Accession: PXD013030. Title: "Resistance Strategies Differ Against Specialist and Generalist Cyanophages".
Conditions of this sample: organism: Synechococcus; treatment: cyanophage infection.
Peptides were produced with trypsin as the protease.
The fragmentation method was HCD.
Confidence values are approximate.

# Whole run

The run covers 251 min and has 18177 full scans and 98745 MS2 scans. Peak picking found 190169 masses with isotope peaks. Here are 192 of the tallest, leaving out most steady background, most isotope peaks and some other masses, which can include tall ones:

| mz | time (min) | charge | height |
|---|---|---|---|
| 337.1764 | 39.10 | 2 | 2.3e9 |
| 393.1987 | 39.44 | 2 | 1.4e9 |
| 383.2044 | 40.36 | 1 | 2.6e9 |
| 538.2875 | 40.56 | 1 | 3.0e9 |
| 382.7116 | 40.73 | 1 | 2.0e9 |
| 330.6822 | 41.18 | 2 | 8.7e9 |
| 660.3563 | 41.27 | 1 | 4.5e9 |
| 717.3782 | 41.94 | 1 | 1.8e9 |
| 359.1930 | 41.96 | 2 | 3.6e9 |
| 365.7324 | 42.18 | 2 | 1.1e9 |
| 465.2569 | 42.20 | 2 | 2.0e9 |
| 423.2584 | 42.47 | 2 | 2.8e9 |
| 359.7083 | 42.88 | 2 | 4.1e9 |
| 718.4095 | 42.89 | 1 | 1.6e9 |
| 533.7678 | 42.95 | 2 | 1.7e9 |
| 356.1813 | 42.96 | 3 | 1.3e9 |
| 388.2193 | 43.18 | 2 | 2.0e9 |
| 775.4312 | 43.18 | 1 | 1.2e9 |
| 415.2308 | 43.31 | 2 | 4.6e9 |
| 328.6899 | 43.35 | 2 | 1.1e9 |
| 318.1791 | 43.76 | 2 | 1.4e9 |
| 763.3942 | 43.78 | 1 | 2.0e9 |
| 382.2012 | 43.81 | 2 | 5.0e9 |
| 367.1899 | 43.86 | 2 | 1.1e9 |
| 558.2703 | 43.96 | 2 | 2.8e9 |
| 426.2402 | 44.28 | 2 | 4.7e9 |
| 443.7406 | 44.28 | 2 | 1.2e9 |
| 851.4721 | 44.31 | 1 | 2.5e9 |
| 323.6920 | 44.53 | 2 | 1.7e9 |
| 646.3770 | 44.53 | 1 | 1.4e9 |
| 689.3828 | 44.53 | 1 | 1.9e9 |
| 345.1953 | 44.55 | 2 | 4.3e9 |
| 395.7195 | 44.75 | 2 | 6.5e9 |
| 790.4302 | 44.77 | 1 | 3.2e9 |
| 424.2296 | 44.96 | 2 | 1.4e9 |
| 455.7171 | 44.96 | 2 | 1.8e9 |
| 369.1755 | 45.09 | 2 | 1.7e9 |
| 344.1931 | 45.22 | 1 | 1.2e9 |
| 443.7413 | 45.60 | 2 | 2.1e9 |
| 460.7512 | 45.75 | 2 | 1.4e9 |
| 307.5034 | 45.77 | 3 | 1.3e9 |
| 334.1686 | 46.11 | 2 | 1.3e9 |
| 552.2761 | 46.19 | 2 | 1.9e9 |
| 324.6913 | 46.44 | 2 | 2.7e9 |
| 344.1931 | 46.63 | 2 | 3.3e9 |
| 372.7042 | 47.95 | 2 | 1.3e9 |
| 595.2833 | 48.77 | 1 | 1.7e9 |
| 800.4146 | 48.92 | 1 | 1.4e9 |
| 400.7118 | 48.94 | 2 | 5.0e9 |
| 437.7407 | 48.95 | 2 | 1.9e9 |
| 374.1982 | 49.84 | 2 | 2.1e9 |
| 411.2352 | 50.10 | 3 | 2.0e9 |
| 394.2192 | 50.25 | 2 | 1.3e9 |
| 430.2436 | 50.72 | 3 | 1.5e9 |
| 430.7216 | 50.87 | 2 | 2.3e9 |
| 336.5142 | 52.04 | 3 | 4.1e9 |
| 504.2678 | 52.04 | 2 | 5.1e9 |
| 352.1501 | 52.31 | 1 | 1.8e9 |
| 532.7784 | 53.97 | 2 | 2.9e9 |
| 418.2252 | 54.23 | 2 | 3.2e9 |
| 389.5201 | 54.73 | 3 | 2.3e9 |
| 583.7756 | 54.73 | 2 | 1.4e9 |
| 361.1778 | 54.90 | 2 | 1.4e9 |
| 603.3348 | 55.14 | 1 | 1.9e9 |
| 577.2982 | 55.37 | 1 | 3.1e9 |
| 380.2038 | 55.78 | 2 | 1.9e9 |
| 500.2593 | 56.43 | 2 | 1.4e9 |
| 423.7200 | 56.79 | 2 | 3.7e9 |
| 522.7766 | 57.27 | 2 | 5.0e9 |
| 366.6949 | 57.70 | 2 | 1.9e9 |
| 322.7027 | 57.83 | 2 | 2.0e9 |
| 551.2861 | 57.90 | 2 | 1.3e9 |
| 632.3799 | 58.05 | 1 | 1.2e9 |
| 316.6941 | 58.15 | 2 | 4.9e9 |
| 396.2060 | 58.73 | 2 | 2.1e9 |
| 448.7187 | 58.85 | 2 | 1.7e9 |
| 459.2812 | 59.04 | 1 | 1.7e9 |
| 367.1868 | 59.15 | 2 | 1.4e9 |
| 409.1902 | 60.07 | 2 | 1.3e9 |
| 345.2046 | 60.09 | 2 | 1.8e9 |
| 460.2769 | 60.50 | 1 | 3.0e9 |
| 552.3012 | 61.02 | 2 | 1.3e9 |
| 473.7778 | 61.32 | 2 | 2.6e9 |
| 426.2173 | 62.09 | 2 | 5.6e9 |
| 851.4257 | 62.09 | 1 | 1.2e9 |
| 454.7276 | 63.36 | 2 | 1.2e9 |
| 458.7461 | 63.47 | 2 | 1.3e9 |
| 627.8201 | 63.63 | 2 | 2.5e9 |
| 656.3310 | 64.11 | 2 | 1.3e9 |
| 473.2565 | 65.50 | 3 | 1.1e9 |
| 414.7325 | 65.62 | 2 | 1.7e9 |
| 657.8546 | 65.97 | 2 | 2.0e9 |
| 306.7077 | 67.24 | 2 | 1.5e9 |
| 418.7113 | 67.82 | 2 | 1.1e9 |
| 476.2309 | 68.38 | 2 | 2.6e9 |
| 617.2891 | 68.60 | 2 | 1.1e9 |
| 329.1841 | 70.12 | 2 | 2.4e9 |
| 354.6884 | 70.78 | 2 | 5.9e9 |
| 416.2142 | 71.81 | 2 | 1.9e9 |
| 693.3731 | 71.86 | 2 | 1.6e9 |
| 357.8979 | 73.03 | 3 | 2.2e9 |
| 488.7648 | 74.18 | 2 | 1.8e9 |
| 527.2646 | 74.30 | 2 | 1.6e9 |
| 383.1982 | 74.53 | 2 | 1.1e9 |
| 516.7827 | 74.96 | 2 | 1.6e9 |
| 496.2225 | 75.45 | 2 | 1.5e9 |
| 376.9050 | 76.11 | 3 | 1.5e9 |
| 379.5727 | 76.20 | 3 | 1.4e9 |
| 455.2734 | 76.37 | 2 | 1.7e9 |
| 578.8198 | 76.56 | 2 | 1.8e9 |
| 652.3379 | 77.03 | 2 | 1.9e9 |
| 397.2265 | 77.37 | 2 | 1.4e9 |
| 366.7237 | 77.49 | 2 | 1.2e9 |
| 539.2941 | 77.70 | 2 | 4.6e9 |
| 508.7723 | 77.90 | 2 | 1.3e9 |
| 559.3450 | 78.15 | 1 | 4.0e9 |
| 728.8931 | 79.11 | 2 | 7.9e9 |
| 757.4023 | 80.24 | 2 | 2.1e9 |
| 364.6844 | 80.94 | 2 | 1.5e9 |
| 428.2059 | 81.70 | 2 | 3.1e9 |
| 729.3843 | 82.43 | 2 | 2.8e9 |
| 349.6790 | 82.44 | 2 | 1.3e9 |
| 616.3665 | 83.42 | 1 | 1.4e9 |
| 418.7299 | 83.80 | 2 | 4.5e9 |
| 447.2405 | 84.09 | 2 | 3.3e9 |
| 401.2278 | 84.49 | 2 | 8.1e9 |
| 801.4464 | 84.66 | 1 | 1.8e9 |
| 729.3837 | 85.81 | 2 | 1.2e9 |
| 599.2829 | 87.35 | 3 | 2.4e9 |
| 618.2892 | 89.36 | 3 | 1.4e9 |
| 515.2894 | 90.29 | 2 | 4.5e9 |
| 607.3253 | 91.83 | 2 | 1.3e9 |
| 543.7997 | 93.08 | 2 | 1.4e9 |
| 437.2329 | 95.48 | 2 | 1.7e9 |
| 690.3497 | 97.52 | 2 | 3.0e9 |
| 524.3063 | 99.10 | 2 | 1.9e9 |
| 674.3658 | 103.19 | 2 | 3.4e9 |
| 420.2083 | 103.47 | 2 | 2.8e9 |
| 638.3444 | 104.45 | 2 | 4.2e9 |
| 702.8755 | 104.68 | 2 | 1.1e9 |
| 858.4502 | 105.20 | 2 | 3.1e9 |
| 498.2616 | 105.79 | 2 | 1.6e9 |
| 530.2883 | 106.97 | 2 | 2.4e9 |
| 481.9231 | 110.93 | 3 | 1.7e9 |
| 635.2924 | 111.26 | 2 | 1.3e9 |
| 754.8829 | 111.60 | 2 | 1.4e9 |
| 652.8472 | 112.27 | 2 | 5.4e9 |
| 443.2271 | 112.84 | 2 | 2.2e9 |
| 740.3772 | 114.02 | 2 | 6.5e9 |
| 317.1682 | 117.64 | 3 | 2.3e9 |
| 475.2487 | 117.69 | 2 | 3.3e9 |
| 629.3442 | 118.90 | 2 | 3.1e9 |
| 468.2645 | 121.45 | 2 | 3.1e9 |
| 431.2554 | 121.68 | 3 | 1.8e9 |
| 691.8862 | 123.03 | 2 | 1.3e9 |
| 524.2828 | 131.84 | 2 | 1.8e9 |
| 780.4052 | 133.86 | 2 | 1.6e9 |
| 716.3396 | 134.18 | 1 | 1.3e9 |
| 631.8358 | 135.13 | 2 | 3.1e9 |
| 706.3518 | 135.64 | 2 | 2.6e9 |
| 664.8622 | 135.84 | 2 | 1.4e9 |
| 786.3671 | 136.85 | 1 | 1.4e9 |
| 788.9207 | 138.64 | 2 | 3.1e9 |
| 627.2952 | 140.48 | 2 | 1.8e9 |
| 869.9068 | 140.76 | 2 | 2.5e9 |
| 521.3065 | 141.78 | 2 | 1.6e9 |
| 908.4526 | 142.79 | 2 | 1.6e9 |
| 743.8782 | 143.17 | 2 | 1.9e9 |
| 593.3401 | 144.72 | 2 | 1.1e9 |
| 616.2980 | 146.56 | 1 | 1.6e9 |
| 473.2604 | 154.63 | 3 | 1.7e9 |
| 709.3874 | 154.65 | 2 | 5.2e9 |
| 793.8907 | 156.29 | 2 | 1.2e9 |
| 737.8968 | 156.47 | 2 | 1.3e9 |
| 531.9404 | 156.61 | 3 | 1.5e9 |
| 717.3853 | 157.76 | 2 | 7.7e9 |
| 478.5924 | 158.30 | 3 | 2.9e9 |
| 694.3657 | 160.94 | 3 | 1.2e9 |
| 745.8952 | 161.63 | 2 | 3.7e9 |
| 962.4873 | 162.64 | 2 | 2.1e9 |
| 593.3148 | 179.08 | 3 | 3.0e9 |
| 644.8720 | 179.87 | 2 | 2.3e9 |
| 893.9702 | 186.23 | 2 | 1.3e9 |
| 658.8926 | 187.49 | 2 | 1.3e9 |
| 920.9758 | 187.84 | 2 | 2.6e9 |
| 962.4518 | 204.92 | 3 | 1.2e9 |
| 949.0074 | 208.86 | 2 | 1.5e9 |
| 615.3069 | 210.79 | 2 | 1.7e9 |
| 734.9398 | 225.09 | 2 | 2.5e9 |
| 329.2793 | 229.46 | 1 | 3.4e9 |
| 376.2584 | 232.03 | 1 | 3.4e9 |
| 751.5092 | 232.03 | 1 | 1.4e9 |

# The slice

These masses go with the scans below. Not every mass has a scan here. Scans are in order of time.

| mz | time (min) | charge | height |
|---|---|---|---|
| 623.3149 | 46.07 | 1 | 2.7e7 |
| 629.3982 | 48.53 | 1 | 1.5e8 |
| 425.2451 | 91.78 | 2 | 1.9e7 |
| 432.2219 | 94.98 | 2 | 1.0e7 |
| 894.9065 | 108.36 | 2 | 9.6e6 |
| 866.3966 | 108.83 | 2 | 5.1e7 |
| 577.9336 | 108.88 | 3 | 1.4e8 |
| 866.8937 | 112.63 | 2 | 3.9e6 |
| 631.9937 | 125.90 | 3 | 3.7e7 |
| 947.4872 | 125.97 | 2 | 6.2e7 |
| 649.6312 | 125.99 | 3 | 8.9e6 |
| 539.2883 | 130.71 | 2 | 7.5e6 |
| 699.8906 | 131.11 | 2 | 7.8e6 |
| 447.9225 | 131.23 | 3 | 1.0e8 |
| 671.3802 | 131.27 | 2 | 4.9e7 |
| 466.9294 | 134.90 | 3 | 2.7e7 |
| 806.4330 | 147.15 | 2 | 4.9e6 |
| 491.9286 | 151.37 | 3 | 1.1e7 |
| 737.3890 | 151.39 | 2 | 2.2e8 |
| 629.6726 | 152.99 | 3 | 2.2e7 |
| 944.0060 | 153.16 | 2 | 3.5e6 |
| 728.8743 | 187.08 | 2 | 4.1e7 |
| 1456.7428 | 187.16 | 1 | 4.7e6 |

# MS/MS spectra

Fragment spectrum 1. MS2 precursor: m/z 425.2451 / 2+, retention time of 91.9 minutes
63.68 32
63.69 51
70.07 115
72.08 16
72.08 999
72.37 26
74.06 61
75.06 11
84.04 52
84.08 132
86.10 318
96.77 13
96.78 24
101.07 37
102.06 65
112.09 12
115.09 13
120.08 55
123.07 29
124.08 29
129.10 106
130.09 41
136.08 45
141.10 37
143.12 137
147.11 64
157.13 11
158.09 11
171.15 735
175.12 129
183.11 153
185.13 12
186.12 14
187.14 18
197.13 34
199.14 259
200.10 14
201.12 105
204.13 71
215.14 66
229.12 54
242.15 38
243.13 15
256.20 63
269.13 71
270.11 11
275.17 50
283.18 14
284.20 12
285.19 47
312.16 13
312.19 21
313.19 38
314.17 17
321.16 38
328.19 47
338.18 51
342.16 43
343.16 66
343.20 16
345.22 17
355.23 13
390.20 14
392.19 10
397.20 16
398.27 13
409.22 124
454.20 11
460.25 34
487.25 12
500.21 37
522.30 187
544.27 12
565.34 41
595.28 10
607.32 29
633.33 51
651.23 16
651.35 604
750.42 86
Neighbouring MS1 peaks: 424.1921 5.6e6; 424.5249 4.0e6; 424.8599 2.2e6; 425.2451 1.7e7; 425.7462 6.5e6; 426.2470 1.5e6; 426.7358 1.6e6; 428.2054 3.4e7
Matched peaks:
- 175.12: y1
- 338.18: y2
- 409.22: y3
- 522.30: y4
- 651.35: y5
- 750.42: y6
- 199.14: b2
- 328.19: b3
- 158.09: y1-NH3
- 321.16: y2-NH3
- 392.19: y3-NH3
- 633.33: y5-H2O
- 171.15: a2
- 157.13: int LA-CO
- 185.13: int LA
- 201.12: int VE-CO
- 215.14: int EL-CO
- 229.12: int VE
- 243.13: int EL
- 314.17: int ELA
- 72.08: Imm-V
- 84.04: Imm-E-H2O
- 86.10: Imm-L/I
- 102.06: Imm-E
- 112.09: Imm-R-NH3
- 136.08: Imm-Y
What it could be:
1. VVELAYR: 99%

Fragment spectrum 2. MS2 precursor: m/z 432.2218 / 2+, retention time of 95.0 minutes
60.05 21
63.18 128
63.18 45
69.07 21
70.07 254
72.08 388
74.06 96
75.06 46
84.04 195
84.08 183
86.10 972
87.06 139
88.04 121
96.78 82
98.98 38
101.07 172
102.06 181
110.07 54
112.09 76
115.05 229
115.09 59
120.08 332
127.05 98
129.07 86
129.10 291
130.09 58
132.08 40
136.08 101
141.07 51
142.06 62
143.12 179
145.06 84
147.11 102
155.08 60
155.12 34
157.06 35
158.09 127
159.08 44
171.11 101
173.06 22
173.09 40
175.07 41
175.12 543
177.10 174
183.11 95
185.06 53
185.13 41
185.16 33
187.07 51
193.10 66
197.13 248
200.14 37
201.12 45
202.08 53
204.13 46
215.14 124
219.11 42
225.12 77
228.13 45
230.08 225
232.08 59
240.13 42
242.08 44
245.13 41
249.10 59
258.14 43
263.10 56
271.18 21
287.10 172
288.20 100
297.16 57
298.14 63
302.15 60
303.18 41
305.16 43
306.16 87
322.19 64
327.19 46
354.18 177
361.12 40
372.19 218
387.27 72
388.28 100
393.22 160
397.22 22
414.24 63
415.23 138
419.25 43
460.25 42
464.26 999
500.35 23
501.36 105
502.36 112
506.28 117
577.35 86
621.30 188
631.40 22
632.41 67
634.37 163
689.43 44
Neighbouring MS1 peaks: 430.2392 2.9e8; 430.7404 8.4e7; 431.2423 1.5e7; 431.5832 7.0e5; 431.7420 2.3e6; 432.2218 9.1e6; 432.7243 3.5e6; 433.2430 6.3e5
Matched peaks:
- 175.12: y1
- 322.19: y2
- 393.22: y3
- 464.26: y4
- 577.35: y5
- 634.37: y6
- 115.05: b2
- 230.08: b3
- 287.10: b4
- 158.09: y1-NH3
- 305.16: y2-NH3
- 87.06: a2
- 202.08: a3
- 86.10: Imm-L/I
- 88.04: Imm-D
- 112.09: Imm-R-NH3
- 120.08: Imm-F
What it could be:
1. GGDGIAAFR: 99%

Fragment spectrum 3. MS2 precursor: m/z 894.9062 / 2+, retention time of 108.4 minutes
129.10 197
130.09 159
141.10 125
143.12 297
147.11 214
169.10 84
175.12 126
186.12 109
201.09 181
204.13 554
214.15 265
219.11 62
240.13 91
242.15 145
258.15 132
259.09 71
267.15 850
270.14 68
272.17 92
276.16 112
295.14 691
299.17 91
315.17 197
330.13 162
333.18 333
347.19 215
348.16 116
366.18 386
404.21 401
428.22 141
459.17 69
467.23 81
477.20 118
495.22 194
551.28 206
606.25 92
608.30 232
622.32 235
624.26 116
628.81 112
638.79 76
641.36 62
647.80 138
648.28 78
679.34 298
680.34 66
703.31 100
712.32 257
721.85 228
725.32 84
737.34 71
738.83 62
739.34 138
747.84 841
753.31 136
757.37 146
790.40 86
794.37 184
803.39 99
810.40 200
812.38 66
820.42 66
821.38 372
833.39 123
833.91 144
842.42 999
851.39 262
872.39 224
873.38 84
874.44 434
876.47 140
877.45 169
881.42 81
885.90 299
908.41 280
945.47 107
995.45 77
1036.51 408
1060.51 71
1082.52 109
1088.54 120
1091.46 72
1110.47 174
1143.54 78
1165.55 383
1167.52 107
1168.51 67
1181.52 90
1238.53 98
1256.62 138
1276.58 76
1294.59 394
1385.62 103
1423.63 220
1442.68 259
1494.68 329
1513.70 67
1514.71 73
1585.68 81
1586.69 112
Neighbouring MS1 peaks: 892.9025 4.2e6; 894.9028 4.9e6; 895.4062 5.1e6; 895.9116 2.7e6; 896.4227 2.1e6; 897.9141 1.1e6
Matched peaks:
- 147.11: y1
- 333.18: y2
- 404.21: y3
- 551.28: y4
- 608.30: y5
- 679.34: y6
- 794.37: y7
- 908.41: y8
- 1036.51: y9
- 1165.55: y10
- 1294.59: y11
- 647.80: y11++
- 1423.63: y12
- 712.32: y12++
- 1494.68: y13
- 747.84: y13++
- 821.38: y14++
- 295.14: b2
- 366.18: b3
- 495.22: b4
- 624.26: b5
- 753.31: b6
- 995.45: b8
- 1110.47: b9
- 1181.52: b10
- 1238.53: b11
- 129.10: y1-H2O
- 130.09: y1-NH3
- 315.17: y2-H2O
- 1276.58: y11-H2O
- 638.79: y11-H2O++
- 703.31: y12-H2O++
- 738.83: y13-H2O++
- 267.15: a2
- 467.23: a4
- 885.90: prec-H2O++
- 201.09: int AE
- 219.11: int FA
- 240.13: int EK-H2O
- 258.15: int EK
- 259.09: int EE
- 330.13: int AEE
- 348.16: int FAE
- 459.17: int AEEE
What it could be:
1. FFAEEEKNDAGFAE[Carbamidomethyl]K: 60%
2. FFAEEEKNDAGFAEK[Carbamidomethyl]: 15%
3. other: 25%

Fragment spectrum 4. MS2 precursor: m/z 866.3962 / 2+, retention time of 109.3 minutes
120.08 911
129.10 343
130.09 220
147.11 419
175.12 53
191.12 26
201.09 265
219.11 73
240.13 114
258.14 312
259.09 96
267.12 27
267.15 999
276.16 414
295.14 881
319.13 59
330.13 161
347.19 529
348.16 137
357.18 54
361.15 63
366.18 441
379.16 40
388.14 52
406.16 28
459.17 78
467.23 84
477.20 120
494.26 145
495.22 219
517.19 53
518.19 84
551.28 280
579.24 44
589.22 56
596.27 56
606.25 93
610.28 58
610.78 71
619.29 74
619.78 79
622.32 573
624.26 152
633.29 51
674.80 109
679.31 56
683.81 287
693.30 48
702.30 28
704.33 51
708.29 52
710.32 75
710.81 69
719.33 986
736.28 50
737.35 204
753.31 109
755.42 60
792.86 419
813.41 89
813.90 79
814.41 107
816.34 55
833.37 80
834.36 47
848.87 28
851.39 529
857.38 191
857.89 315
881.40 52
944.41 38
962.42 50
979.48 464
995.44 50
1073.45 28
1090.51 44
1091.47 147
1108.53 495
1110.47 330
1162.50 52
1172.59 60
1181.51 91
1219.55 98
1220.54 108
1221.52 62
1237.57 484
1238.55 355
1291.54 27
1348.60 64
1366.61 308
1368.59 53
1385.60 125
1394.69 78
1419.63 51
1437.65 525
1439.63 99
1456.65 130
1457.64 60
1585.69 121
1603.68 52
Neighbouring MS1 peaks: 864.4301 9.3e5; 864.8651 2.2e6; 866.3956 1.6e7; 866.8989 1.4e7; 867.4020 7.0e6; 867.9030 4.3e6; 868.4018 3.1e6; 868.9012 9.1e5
Matched peaks:
- 147.11: y1
- 276.16: y2
- 347.19: y3
- 494.26: y4
- 551.28: y5
- 622.32: y6
- 737.35: y7
- 851.39: y8
- 979.48: y9
- 1108.53: y10
- 1237.57: y11
- 619.29: y11++
- 1366.61: y12
- 683.81: y12++
- 1437.65: y13
- 719.33: y13++
- 792.86: y14++
- 295.14: b2
- 366.18: b3
- 495.22: b4
- 624.26: b5
- 753.31: b6
- 881.40: b7
- 995.44: b8
- 1110.47: b9
- 1181.51: b10
- 1385.60: b12
- 693.30: b12++
- 1585.69: b14
- 129.10: y1-H2O
- 130.09: y1-NH3
- 258.14: y2-H2O
- 833.37: y8-H2O
- 834.36: y8-NH3
- 1090.51: y10-H2O
- 1219.55: y11-H2O
- 610.28: y11-H2O++
- 610.78: y11-NH3++
- 1348.60: y12-H2O
- 674.80: y12-H2O++
- 1419.63: y13-H2O
- 710.32: y13-H2O++
- 710.81: y13-NH3++
- 1221.52: b11-NH3
- 267.15: a2
- 467.23: a4
- 596.27: a5
- 857.38: prec-H2O++
- 857.89: prec-NH3++
- 191.12: int FA-CO
- 201.09: int AE
- 219.11: int FA
- 259.09: int EE
- 330.13: int AEE
- 348.16: int FAE
- 459.17: int AEEE
- 120.08: Imm-F
What it could be:
1. FFAEEEKNDAGFAEK: 99%

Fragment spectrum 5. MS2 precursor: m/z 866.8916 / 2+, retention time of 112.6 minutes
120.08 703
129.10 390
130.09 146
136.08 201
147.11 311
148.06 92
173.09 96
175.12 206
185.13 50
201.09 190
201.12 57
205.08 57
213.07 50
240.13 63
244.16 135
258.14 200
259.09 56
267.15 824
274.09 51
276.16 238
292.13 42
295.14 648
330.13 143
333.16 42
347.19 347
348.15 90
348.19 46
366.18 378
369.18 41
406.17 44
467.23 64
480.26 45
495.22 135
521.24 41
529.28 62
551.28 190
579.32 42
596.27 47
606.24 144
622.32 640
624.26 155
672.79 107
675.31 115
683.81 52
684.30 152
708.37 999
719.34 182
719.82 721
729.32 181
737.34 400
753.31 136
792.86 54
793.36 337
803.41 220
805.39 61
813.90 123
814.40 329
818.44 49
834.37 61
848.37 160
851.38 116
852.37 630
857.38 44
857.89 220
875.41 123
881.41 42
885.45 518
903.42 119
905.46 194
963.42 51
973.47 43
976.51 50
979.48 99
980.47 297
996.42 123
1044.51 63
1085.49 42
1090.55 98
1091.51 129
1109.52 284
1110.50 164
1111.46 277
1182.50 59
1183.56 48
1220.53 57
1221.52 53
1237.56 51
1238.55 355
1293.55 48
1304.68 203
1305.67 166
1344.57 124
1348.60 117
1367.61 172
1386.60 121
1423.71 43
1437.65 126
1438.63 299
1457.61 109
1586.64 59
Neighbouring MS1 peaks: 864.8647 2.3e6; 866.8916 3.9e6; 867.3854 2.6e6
Relative to scan 4, the neutral mass is about 0.99 Da heavier. The peaks in common include that scan's b6, b7, y1, y2, y3, y5, y6 and y7. Shifted by that mass: that scan's b8 to 996.42, b9 to 1111.46, b10 to 1182.50, b12 to 1386.60, b14 to 1586.64.
Matched peaks:
- 147.11: y1
- 276.16: y2
- 347.19: y3
- 551.28: y5
- 622.32: y6
- 737.34: y7
- 369.18: y7++
- 852.37: y8
- 980.47: y9
- 1109.52: y10
- 1238.55: y11
- 1367.61: y12
- 684.30: y12++
- 1438.63: y13
- 719.82: y13++
- 793.36: y14++
- 295.14: b2
- 366.18: b3
- 495.22: b4
- 624.26: b5
- 753.31: b6
- 881.41: b7
- 996.42: b8
- 1111.46: b9
- 1182.50: b10
- 1386.60: b12
- 1457.61: b13
- 729.32: b13++
- 1586.64: b14
- 129.10: y1-H2O
- 130.09: y1-NH3
- 258.14: y2-H2O
- 719.34: y7-H2O
- 834.37: y8-H2O
- 963.42: y9-NH3
- 1091.51: y10-H2O
- 1220.53: y11-H2O
- 675.31: y12-H2O++
- 1221.52: b11-H2O
- 267.15: a2
- 467.23: a4
- 596.27: a5
- 857.89: prec-H2O++
- 173.09: int AE-CO
- 201.09: int AE
- 259.09: int EE
- 330.13: int AEE
- 348.15: int FAE
- 120.08: Imm-F
What it could be:
1. FFAEEEKN[Deamidated]DAGFAEK: 99%

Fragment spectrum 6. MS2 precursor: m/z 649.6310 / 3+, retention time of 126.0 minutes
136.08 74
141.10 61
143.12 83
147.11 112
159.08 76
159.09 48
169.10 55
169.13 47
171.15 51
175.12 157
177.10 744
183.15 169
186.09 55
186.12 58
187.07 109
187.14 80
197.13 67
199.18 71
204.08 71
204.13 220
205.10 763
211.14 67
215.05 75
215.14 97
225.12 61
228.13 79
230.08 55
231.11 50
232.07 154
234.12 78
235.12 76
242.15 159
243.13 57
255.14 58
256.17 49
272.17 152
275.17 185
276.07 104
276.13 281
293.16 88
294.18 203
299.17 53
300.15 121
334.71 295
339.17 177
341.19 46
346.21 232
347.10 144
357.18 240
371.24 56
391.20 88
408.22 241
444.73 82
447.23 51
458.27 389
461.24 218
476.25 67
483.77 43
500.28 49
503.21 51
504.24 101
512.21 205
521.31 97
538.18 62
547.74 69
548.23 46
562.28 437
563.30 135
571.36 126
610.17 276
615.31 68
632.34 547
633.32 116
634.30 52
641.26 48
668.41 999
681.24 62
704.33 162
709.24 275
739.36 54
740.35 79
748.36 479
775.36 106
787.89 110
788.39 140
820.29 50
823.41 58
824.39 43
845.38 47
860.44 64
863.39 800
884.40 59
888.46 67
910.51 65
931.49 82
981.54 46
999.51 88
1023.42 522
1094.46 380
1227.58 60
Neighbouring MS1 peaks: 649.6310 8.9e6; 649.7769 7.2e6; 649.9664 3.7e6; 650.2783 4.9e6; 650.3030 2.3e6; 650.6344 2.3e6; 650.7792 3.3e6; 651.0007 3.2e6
Matched peaks:
- 175.12: y1
- 272.17: y2
- 371.24: y3
- 186.12: y3++
- 458.27: y4
- 571.36: y5
- 668.41: y6
- 334.71: y6++
- 910.51: y9
- 981.54: y10
- 242.15: b2
- 610.17: b5
- 709.24: b6
- 255.14: y2-NH3
- 225.12: b2-NH3
- 681.24: a6
- 186.09: int AGG
- 339.17: int VEQ-H2O
- 357.18: int VEQ
What it could be:
1. IQAEDVEQAGGQPISVPR plus an iron(III) ion in place of three protons (+52.911 Da), site not determined: 90%

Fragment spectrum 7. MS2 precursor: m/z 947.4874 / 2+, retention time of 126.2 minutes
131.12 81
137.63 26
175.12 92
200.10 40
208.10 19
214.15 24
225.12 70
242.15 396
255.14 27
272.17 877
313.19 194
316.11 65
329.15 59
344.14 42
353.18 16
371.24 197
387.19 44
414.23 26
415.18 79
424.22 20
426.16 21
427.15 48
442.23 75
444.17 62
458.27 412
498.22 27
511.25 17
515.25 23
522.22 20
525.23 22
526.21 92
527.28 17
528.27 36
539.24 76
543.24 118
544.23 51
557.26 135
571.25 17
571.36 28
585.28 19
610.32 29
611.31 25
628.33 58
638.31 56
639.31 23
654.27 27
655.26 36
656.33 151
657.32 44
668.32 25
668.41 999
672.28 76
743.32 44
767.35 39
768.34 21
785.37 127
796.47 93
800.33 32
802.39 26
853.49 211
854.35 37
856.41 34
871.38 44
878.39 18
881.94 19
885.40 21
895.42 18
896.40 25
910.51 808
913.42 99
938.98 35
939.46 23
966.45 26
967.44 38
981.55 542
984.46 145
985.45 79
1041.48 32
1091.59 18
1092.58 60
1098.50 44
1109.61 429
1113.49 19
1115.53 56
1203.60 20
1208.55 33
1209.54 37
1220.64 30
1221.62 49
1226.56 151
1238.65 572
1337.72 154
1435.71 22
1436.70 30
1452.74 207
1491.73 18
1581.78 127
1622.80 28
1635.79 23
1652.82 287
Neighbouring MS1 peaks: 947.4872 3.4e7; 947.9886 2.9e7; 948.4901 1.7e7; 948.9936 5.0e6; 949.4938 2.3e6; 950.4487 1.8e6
Relative to scan 6, the neutral mass is about 52.91 Da lighter. Recurring here: scan 6's y1, y2, y3, y4, y5, y6, y9 and y10. Moved by the same mass: that scan's b5 to 557.26, b6 to 656.33.
Matched peaks:
- 175.12: y1
- 272.17: y2
- 371.24: y3
- 458.27: y4
- 571.36: y5
- 668.41: y6
- 796.47: y7
- 853.49: y8
- 910.51: y9
- 981.55: y10
- 1109.61: y11
- 1238.65: y12
- 1337.72: y13
- 1452.74: y14
- 1581.78: y15
- 1652.82: y16
- 242.15: b2
- 313.19: b3
- 442.23: b4
- 557.26: b5
- 656.33: b6
- 785.37: b7
- 913.42: b8
- 984.46: b9
- 1041.48: b10
- 1098.50: b11
- 1226.56: b12
- 1436.70: b14
- 1622.80: b16
- 255.14: y2-NH3
- 1091.59: y11-H2O
- 1092.58: y11-NH3
- 1220.64: y12-H2O
- 1221.62: y12-NH3
- 611.31: y12-NH3++
- 1435.71: y14-NH3
- 1635.79: y16-NH3
- 881.94: y17-H2O++
- 225.12: b2-NH3
- 424.22: b4-H2O
- 539.24: b5-H2O
- 638.31: b6-H2O
- 767.35: b7-H2O
- 768.34: b7-NH3
- 895.42: b8-H2O
- 896.40: b8-NH3
- 966.45: b9-H2O
- 967.44: b9-NH3
- 1208.55: b12-H2O
- 1209.54: b12-NH3
- 214.15: a2
- 414.23: a4
- 628.33: a6
- 200.10: int QA
- 316.11: int AED
- 329.15: int QAE
- 344.14: int EDV
- 415.18: int AEDV
- 444.17: int QAED
What it could be:
1. IQAEDVEQAGGQPISVPR: 99%

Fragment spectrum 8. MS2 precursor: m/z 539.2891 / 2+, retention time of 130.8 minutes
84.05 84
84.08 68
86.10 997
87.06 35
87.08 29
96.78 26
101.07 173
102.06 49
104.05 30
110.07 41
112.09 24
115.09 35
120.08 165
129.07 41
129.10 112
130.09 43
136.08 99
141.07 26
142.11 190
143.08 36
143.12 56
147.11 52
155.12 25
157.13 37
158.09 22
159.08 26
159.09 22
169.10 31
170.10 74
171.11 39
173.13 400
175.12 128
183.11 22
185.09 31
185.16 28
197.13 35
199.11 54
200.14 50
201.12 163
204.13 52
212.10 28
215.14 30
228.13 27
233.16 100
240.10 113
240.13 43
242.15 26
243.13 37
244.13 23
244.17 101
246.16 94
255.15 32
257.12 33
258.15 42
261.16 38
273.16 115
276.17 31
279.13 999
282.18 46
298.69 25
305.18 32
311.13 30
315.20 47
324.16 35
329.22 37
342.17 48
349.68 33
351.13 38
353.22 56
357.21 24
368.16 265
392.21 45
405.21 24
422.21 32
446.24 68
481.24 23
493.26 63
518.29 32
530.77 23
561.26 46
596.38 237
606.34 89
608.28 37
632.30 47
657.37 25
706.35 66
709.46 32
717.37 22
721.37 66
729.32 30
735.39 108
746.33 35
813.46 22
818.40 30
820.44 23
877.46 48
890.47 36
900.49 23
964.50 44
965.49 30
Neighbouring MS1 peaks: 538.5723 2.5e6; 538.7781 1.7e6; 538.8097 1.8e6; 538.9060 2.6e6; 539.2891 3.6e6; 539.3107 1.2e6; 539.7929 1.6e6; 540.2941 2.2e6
Matched peaks:
- 147.11: y1
- 204.13: y2
- 422.21: y4
- 608.28: y5
- 721.37: y6
- 820.44: y7
- 877.46: y8
- 964.50: y9
- 201.12: b2
- 258.15: b3
- 357.21: b4
- 129.10: y1-H2O
- 130.09: y1-NH3
- 657.37: y6-CH4SO
- 900.49: y9-CH4SO
- 183.11: b2-H2O
- 240.13: b3-H2O
- 173.13: a2
- 329.22: a4
- 530.77: prec-NH3++
- 244.13: int SGV
- 84.08: Imm-K-NH3
- 86.10: Imm-L/I
- 104.05: Imm-M
- 159.09: Imm-W
What it could be:
1. ISGVLWAM[Oxidation]GK: 90%

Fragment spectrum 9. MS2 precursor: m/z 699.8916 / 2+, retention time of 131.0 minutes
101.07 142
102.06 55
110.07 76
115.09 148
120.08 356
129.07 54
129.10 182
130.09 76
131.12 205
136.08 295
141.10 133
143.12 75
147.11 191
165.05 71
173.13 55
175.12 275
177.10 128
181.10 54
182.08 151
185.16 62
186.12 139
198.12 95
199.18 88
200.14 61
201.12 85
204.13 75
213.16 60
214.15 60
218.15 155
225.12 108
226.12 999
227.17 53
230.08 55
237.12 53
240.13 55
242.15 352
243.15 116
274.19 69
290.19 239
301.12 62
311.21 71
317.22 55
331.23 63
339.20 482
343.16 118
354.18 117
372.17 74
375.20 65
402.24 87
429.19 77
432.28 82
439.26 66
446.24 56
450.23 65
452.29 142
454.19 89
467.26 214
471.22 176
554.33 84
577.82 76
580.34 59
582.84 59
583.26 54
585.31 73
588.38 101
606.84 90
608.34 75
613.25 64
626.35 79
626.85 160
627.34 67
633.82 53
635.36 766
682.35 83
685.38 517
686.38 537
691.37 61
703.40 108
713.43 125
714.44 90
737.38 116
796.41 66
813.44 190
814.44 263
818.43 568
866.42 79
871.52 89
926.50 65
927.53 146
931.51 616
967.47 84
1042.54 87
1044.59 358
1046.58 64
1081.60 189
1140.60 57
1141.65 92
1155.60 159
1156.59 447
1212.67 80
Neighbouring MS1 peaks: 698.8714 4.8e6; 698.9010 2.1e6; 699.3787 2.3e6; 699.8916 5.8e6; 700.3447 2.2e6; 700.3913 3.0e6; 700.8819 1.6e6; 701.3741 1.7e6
Matched peaks: no assignments
What it could be: no peptide assigned

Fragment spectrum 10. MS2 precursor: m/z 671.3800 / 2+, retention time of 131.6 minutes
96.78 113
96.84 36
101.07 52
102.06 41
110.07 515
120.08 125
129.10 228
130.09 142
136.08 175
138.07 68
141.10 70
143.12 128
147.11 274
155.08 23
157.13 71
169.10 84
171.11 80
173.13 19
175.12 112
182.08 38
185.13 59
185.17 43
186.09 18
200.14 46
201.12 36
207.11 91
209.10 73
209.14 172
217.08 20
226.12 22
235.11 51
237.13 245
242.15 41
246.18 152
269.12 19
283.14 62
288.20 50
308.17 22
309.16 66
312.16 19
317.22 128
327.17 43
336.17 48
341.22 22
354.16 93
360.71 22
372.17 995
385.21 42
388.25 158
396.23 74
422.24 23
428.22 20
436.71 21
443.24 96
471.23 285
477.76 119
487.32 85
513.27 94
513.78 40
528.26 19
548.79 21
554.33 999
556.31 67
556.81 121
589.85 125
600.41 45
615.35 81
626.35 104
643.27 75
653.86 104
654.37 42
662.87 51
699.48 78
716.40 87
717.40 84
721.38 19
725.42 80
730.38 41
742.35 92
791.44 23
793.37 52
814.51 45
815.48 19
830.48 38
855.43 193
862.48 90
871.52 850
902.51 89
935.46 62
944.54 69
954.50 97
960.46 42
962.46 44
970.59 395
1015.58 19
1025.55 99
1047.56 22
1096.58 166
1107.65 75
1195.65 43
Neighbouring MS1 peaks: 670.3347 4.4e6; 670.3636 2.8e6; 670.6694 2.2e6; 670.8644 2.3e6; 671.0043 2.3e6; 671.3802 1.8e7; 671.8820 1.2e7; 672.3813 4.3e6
Matched peaks:
- 147.11: y1
- 246.18: y2
- 317.22: y3
- 388.25: y4
- 487.32: y5
- 600.41: y6
- 699.48: y7
- 814.51: y8
- 871.52: y9
- 970.59: y10
- 1107.65: y11
- 554.33: y11++
- 589.85: y12++
- 235.11: b2
- 372.17: b3
- 471.23: b4
- 528.26: b5
- 643.27: b6
- 742.35: b7
- 855.43: b8
- 428.22: b8++
- 954.50: b9
- 477.76: b9++
- 1025.55: b10
- 513.27: b10++
- 1096.58: b11
- 548.79: b11++
- 1195.65: b12
- 129.10: y1-H2O
- 130.09: y1-NH3
- 354.16: b3-H2O
- 207.11: a2
- 443.24: a4
- 662.87: prec-NH3++
- 143.12: int VA-CO
- 171.11: int VA
- 209.10: int AH
- 209.14: int HV-CO
- 237.13: int HV
- 242.15: int VAA
- 308.17: int AHV
- 341.22: int VAAV
- 385.21: int GDVI
- 110.07: Imm-H
- 136.08: Imm-Y
What it could be:
1. YAHVGDVIVAAVK: 99%

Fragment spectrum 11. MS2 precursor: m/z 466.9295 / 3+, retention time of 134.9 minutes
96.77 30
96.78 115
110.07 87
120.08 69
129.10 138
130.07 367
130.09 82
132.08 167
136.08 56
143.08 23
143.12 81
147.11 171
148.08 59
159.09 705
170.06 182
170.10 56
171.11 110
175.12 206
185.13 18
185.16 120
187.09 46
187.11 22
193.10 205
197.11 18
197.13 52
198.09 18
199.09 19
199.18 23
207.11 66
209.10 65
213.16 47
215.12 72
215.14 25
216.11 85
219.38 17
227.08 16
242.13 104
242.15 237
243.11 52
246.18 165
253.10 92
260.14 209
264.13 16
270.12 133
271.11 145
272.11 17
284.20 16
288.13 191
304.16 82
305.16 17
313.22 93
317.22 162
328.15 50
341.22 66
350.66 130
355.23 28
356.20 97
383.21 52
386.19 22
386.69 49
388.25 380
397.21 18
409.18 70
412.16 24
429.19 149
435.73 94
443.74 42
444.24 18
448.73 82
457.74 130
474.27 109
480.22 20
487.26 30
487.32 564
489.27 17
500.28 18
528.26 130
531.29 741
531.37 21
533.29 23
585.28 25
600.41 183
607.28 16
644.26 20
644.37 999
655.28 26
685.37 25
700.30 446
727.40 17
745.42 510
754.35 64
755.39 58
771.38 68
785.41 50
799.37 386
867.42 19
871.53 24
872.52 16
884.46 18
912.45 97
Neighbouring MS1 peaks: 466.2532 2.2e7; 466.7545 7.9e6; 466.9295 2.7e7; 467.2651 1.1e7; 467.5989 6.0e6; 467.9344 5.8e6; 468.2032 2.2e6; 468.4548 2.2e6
Against scan 10, this peptide measures about 57.02 Da heavier. Recurring here: that scan's y1, y2, y3, y4, y5, y6 and y9. Shifted by that mass: scan 10's b3 to 429.19, b4 to 528.26, b5 to 585.28, b6 to 700.30, b7 to 799.37.
Matched peaks:
- 147.11: y1
- 246.18: y2
- 317.22: y3
- 388.25: y4
- 487.32: y5
- 600.41: y6
- 871.53: y9
- 429.19: b3
- 528.26: b4
- 585.28: b5
- 700.30: b6
- 350.66: b6++
- 799.37: b7
- 912.45: b8
- 129.10: y1-H2O
- 130.09: y1-NH3
- 193.10: a1
- 264.13: a2
- 771.38: a7
- 884.46: a8
- 242.15: int VAA
- 284.20: int IVA
- 341.22: int VAAV
- 355.23: int IVAA
- 409.18: int HVGD
- 110.07: Imm-H
- 136.08: Imm-Y
What it could be:
1. [Carbamidomethyl]-YAHVGDVIVAAVK: 50%
2. YAH[Carbamidomethyl]VGDVIVAAVK: 20%
3. other: 30%

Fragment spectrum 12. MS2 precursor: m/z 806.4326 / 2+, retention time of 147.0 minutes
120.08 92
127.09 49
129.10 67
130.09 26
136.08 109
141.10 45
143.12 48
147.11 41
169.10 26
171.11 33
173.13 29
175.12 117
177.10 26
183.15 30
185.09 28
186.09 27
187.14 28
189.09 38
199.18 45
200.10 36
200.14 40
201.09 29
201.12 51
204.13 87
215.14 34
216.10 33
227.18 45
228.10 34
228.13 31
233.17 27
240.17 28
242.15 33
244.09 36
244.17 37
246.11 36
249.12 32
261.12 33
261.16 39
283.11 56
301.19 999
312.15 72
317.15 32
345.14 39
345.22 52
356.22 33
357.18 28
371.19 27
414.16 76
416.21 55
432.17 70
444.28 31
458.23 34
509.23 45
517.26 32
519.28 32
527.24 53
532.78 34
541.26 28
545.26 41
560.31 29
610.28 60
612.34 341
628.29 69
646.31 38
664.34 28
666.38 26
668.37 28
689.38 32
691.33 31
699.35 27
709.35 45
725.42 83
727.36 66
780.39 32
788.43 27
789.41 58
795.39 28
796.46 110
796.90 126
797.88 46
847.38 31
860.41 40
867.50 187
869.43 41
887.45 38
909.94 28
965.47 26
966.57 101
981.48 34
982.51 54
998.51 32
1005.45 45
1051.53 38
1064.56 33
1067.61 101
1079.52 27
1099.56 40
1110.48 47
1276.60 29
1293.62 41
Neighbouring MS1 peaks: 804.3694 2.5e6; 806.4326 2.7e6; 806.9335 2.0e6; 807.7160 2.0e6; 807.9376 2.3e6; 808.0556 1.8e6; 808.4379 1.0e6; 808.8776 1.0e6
Matched peaks:
- 147.11: y1
- 244.17: y2
- 416.21: y3
- 612.34: y5
- 725.42: y6
- 796.46: y7
- 867.50: y8
- 1067.61: y10
- 189.09: b2
- 246.11: b3
- 317.15: b4
- 432.17: b5
- 545.26: b6
- 646.31: b7
- 887.45: b10
- 129.10: y1-H2O
- 130.09: y1-NH3
- 228.10: b3-H2O
- 414.16: b5-H2O
- 527.24: b6-H2O
- 628.29: b7-H2O
- 727.36: b8-H2O
- 517.26: a6
- 242.15: int VAA
- 244.09: int GAD
- 345.14: int TGAD
- 357.18: int GADL
What it could be:
1. STGADLTVAALPVD[Carbamidomethyl]PK: 20%
2. STGADLTVAALPVDPK[Carbamidomethyl]: 10%
3. other: 70%

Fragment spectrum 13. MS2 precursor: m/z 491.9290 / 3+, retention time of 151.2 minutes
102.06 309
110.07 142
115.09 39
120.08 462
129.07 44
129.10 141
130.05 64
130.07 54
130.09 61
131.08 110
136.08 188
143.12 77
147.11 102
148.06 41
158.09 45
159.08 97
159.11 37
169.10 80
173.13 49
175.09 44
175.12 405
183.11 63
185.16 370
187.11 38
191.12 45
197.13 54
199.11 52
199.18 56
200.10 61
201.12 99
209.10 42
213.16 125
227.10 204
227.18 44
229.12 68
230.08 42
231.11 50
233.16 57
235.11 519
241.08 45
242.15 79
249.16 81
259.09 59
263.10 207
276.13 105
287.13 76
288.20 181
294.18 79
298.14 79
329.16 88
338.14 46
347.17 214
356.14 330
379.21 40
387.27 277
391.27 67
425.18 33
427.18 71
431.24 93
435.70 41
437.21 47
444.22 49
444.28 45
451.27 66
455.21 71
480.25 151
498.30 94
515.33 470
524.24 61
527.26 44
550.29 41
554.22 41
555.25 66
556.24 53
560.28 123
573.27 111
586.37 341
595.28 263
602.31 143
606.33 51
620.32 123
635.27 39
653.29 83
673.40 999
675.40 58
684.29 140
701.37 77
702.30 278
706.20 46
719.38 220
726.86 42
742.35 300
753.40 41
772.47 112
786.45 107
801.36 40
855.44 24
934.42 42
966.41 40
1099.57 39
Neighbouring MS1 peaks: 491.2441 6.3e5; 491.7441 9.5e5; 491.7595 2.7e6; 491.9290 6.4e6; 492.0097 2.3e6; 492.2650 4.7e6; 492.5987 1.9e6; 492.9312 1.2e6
Matched peaks:
- 175.12: y1
- 288.20: y2
- 387.27: y3
- 515.33: y4
- 586.37: y5
- 673.40: y6
- 772.47: y7
- 276.13: b2
- 347.17: b3
- 444.22: b4
- 573.27: b5
- 702.30: b6
- 158.09: y1-NH3
- 498.30: y4-NH3
- 329.16: b3-H2O
- 555.25: b5-H2O
- 556.24: b5-NH3
- 684.29: b6-H2O
- 287.13: int SAQ
- 298.14: int APE
- 356.14: int PEE
- 455.21: int PEEV
- 102.06: Imm-E
- 120.08: Imm-F
What it could be:
1. QFAPEEVSAQVLR: 99%
Probable co-eluting peptide: VLVEAHSEPSELLEHFK (4+, m/z 491.76): y1 147.11, b2 213.16, y2 294.18, y3 431.24, y4 560.28, y6 786.45, y9 1099.57

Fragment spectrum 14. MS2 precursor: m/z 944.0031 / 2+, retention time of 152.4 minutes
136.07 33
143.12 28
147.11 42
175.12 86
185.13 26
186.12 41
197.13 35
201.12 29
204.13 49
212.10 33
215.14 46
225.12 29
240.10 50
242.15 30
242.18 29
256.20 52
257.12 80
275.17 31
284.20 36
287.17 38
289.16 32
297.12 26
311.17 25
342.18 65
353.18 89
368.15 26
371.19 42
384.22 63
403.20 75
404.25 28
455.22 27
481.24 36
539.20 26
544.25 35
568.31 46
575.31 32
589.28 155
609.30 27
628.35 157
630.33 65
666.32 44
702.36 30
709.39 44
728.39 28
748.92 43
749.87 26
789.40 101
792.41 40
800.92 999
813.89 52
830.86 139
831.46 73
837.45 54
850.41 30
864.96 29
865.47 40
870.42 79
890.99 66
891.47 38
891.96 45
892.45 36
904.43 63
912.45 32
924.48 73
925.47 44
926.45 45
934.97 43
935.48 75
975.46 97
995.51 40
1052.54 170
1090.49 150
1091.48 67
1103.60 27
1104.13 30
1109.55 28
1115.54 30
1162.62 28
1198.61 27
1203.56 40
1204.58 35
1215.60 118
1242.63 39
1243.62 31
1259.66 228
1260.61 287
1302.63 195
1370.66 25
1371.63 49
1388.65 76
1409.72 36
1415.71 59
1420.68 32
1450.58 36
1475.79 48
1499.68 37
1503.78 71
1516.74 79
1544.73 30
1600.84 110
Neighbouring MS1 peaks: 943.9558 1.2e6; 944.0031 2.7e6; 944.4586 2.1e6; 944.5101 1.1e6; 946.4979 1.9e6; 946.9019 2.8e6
Matched peaks:
- 147.11: y1
- 275.17: y2
- 575.31: y5
- 1162.62: y10
- 1259.66: y11
- 630.33: y11++
- 1503.78: y13
- 1600.84: y14
- 800.92: y14++
- 864.96: y15++
- 287.17: b3
- 384.22: b4
- 628.35: b6
- 1242.63: y11-NH3
- 792.41: y14-NH3++
- 1052.54: b10-H2O
- 935.48: prec-NH3++
- 342.18: int PPF
What it could be:
1. TGKPPFPPFTLETAQQK: 99%
Probable co-eluting peptide: ELQQQGLDADSIWNNR (2+, m/z 943.96): y1 175.12, y2 289.16, b3 371.19, y4 589.28, y5 702.36, y6 789.40, b8 912.45, y8 975.46, y9 1090.49, y12 1388.65

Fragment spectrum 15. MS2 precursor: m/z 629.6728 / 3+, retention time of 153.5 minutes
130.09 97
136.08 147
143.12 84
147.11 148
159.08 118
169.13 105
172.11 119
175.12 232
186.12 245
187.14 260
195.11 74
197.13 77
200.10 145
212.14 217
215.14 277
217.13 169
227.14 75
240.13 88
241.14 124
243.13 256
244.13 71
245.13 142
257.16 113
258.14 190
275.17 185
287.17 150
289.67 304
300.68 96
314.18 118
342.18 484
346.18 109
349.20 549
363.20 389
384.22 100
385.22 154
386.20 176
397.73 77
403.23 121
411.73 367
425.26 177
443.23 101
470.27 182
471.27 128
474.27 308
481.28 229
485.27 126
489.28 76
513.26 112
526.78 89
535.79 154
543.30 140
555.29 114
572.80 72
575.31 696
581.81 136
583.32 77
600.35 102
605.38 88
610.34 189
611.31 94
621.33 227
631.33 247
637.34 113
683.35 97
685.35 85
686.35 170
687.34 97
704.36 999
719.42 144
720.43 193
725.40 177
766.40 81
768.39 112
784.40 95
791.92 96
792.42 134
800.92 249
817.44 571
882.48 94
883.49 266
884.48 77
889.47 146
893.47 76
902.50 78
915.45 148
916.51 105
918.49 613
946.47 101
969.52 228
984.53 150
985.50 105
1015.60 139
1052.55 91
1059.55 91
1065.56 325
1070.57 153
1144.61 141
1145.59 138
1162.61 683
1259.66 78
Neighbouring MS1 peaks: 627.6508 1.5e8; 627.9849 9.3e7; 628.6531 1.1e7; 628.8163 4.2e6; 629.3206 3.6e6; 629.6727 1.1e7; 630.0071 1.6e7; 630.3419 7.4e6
Same neutral mass as scan 14, in a different charge state. Shared peaks include scan 14's b3, b4, y1, y2, y5, y10, y11 and y14++.
Matched peaks:
- 147.11: y1
- 275.17: y2
- 403.23: y3
- 474.27: y4
- 575.31: y5
- 704.36: y6
- 817.44: y7
- 918.49: y8
- 1065.56: y9
- 1162.61: y10
- 581.81: y10++
- 1259.66: y11
- 800.92: y14++
- 159.08: b2
- 287.17: b3
- 384.22: b4
- 481.28: b5
- 241.14: b5++
- 725.40: b7
- 363.20: b7++
- 411.73: b8++
- 969.52: b9
- 485.27: b9++
- 1070.57: b10
- 535.79: b10++
- 130.09: y1-NH3
- 257.16: y2-H2O
- 258.14: y2-NH3
- 385.22: y3-H2O
- 386.20: y3-NH3
- 686.35: y6-H2O
- 1144.61: y10-H2O
- 572.80: y10-H2O++
- 621.33: y11-H2O++
- 791.92: y14-H2O++
- 792.42: y14-NH3++
- 884.48: y16-H2O++
- 610.34: b6-H2O
- 611.31: b6-NH3
- 1052.55: b10-H2O
- 526.78: b10-H2O++
- 583.32: b11-H2O++
- 172.11: int AQ-CO
- 186.12: int GK
- 187.14: int TL-CO
- 195.11: int PP
- 197.13: int TL-H2O
- 200.10: int AQ
- 215.14: int TL
- 217.13: int PF-CO
- 243.13: int LE
- 245.13: int PF
- 342.18: int PPF
- 346.18: int PFT
- 443.23: int PPFT
- 470.27: int KPPF
- 683.35: int PPFPPF
- 685.35: int PPFTLE
What it could be:
1. TGKPPFPPFTLETAQQK: 99%

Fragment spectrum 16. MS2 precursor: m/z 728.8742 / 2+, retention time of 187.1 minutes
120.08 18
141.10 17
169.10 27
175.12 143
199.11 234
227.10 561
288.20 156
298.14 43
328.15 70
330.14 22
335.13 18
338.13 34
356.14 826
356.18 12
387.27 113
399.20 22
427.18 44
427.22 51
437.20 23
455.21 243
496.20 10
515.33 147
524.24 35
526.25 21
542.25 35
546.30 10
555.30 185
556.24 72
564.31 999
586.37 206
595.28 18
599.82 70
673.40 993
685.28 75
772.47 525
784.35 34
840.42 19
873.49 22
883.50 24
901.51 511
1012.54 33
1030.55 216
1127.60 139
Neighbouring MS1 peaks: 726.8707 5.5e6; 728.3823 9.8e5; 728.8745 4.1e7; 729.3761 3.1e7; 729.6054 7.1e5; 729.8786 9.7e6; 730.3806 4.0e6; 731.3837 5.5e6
Against scan 13, this peptide measures about 17.03 Da lighter. Recurring here: scan 13's y1, y2, y3, y4, y5, y6 and y7. Moved by the same mass: that scan's b3 to 330.14, b5 to 556.24, b6 to 685.28.
Matched peaks:
- 175.12: y1
- 288.20: y2
- 387.27: y3
- 515.33: y4
- 586.37: y5
- 673.40: y6
- 772.47: y7
- 901.51: y8
- 1030.55: y9
- 1127.60: y10
- 564.31: y10++
- 599.82: y11++
- 330.14: b3
- 556.24: b5
- 685.28: b6
- 784.35: b7
- 883.50: y8-H2O
- 1012.54: y9-H2O
- 555.30: y10-H2O++
- 141.10: int AP-CO
- 169.10: int AP
- 199.11: int PE-CO
- 227.10: int PE
- 298.14: int APE
- 338.13: int PEE-H2O
- 356.14: int PEE
- 427.18: int APEE
- 455.21: int PEEV
- 542.25: int PEEVS
- 120.08: Imm-F
What it could be:
1. [Gln->pyro-Glu]-QFAPEEVSAQVLR: 99%

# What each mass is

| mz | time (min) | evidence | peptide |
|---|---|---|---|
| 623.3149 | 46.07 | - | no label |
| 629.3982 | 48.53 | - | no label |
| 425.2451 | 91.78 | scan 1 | VVELAYR |
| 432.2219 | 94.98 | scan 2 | GGDGIAAFR |
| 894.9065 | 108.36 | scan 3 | FFAEEEKNDAGFAE[Carbamidomethyl]K (uncertain) |
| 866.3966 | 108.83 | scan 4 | FFAEEEKNDAGFAEK |
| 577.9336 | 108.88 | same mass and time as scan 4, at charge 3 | FFAEEEKNDAGFAEK |
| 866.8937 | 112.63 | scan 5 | FFAEEEKN[Deamidated]DAGFAEK |
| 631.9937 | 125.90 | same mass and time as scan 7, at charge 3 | IQAEDVEQAGGQPISVPR |
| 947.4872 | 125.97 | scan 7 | IQAEDVEQAGGQPISVPR |
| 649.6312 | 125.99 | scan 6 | IQAEDVEQAGGQPISVPR, carrying an iron(III) ion in place of three protons (+52.911 Da) at an undetermined site |
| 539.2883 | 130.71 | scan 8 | ISGVLWAM[Oxidation]GK |
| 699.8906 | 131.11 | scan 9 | no label |
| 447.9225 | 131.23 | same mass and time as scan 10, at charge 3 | YAHVGDVIVAAVK |
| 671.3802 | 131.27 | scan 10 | YAHVGDVIVAAVK |
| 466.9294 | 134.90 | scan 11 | [Carbamidomethyl]-YAHVGDVIVAAVK (uncertain) |
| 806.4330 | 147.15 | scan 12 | STGADLTVAALPVD[Carbamidomethyl]PK (only a guess) |
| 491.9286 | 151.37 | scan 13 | QFAPEEVSAQVLR |
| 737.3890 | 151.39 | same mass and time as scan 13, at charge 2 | QFAPEEVSAQVLR |
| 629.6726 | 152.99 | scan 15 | TGKPPFPPFTLETAQQK |
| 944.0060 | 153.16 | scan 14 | TGKPPFPPFTLETAQQK |
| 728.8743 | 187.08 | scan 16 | [Gln->pyro-Glu]-QFAPEEVSAQVLR |
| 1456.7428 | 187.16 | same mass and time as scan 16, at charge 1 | [Gln->pyro-Glu]-QFAPEEVSAQVLR |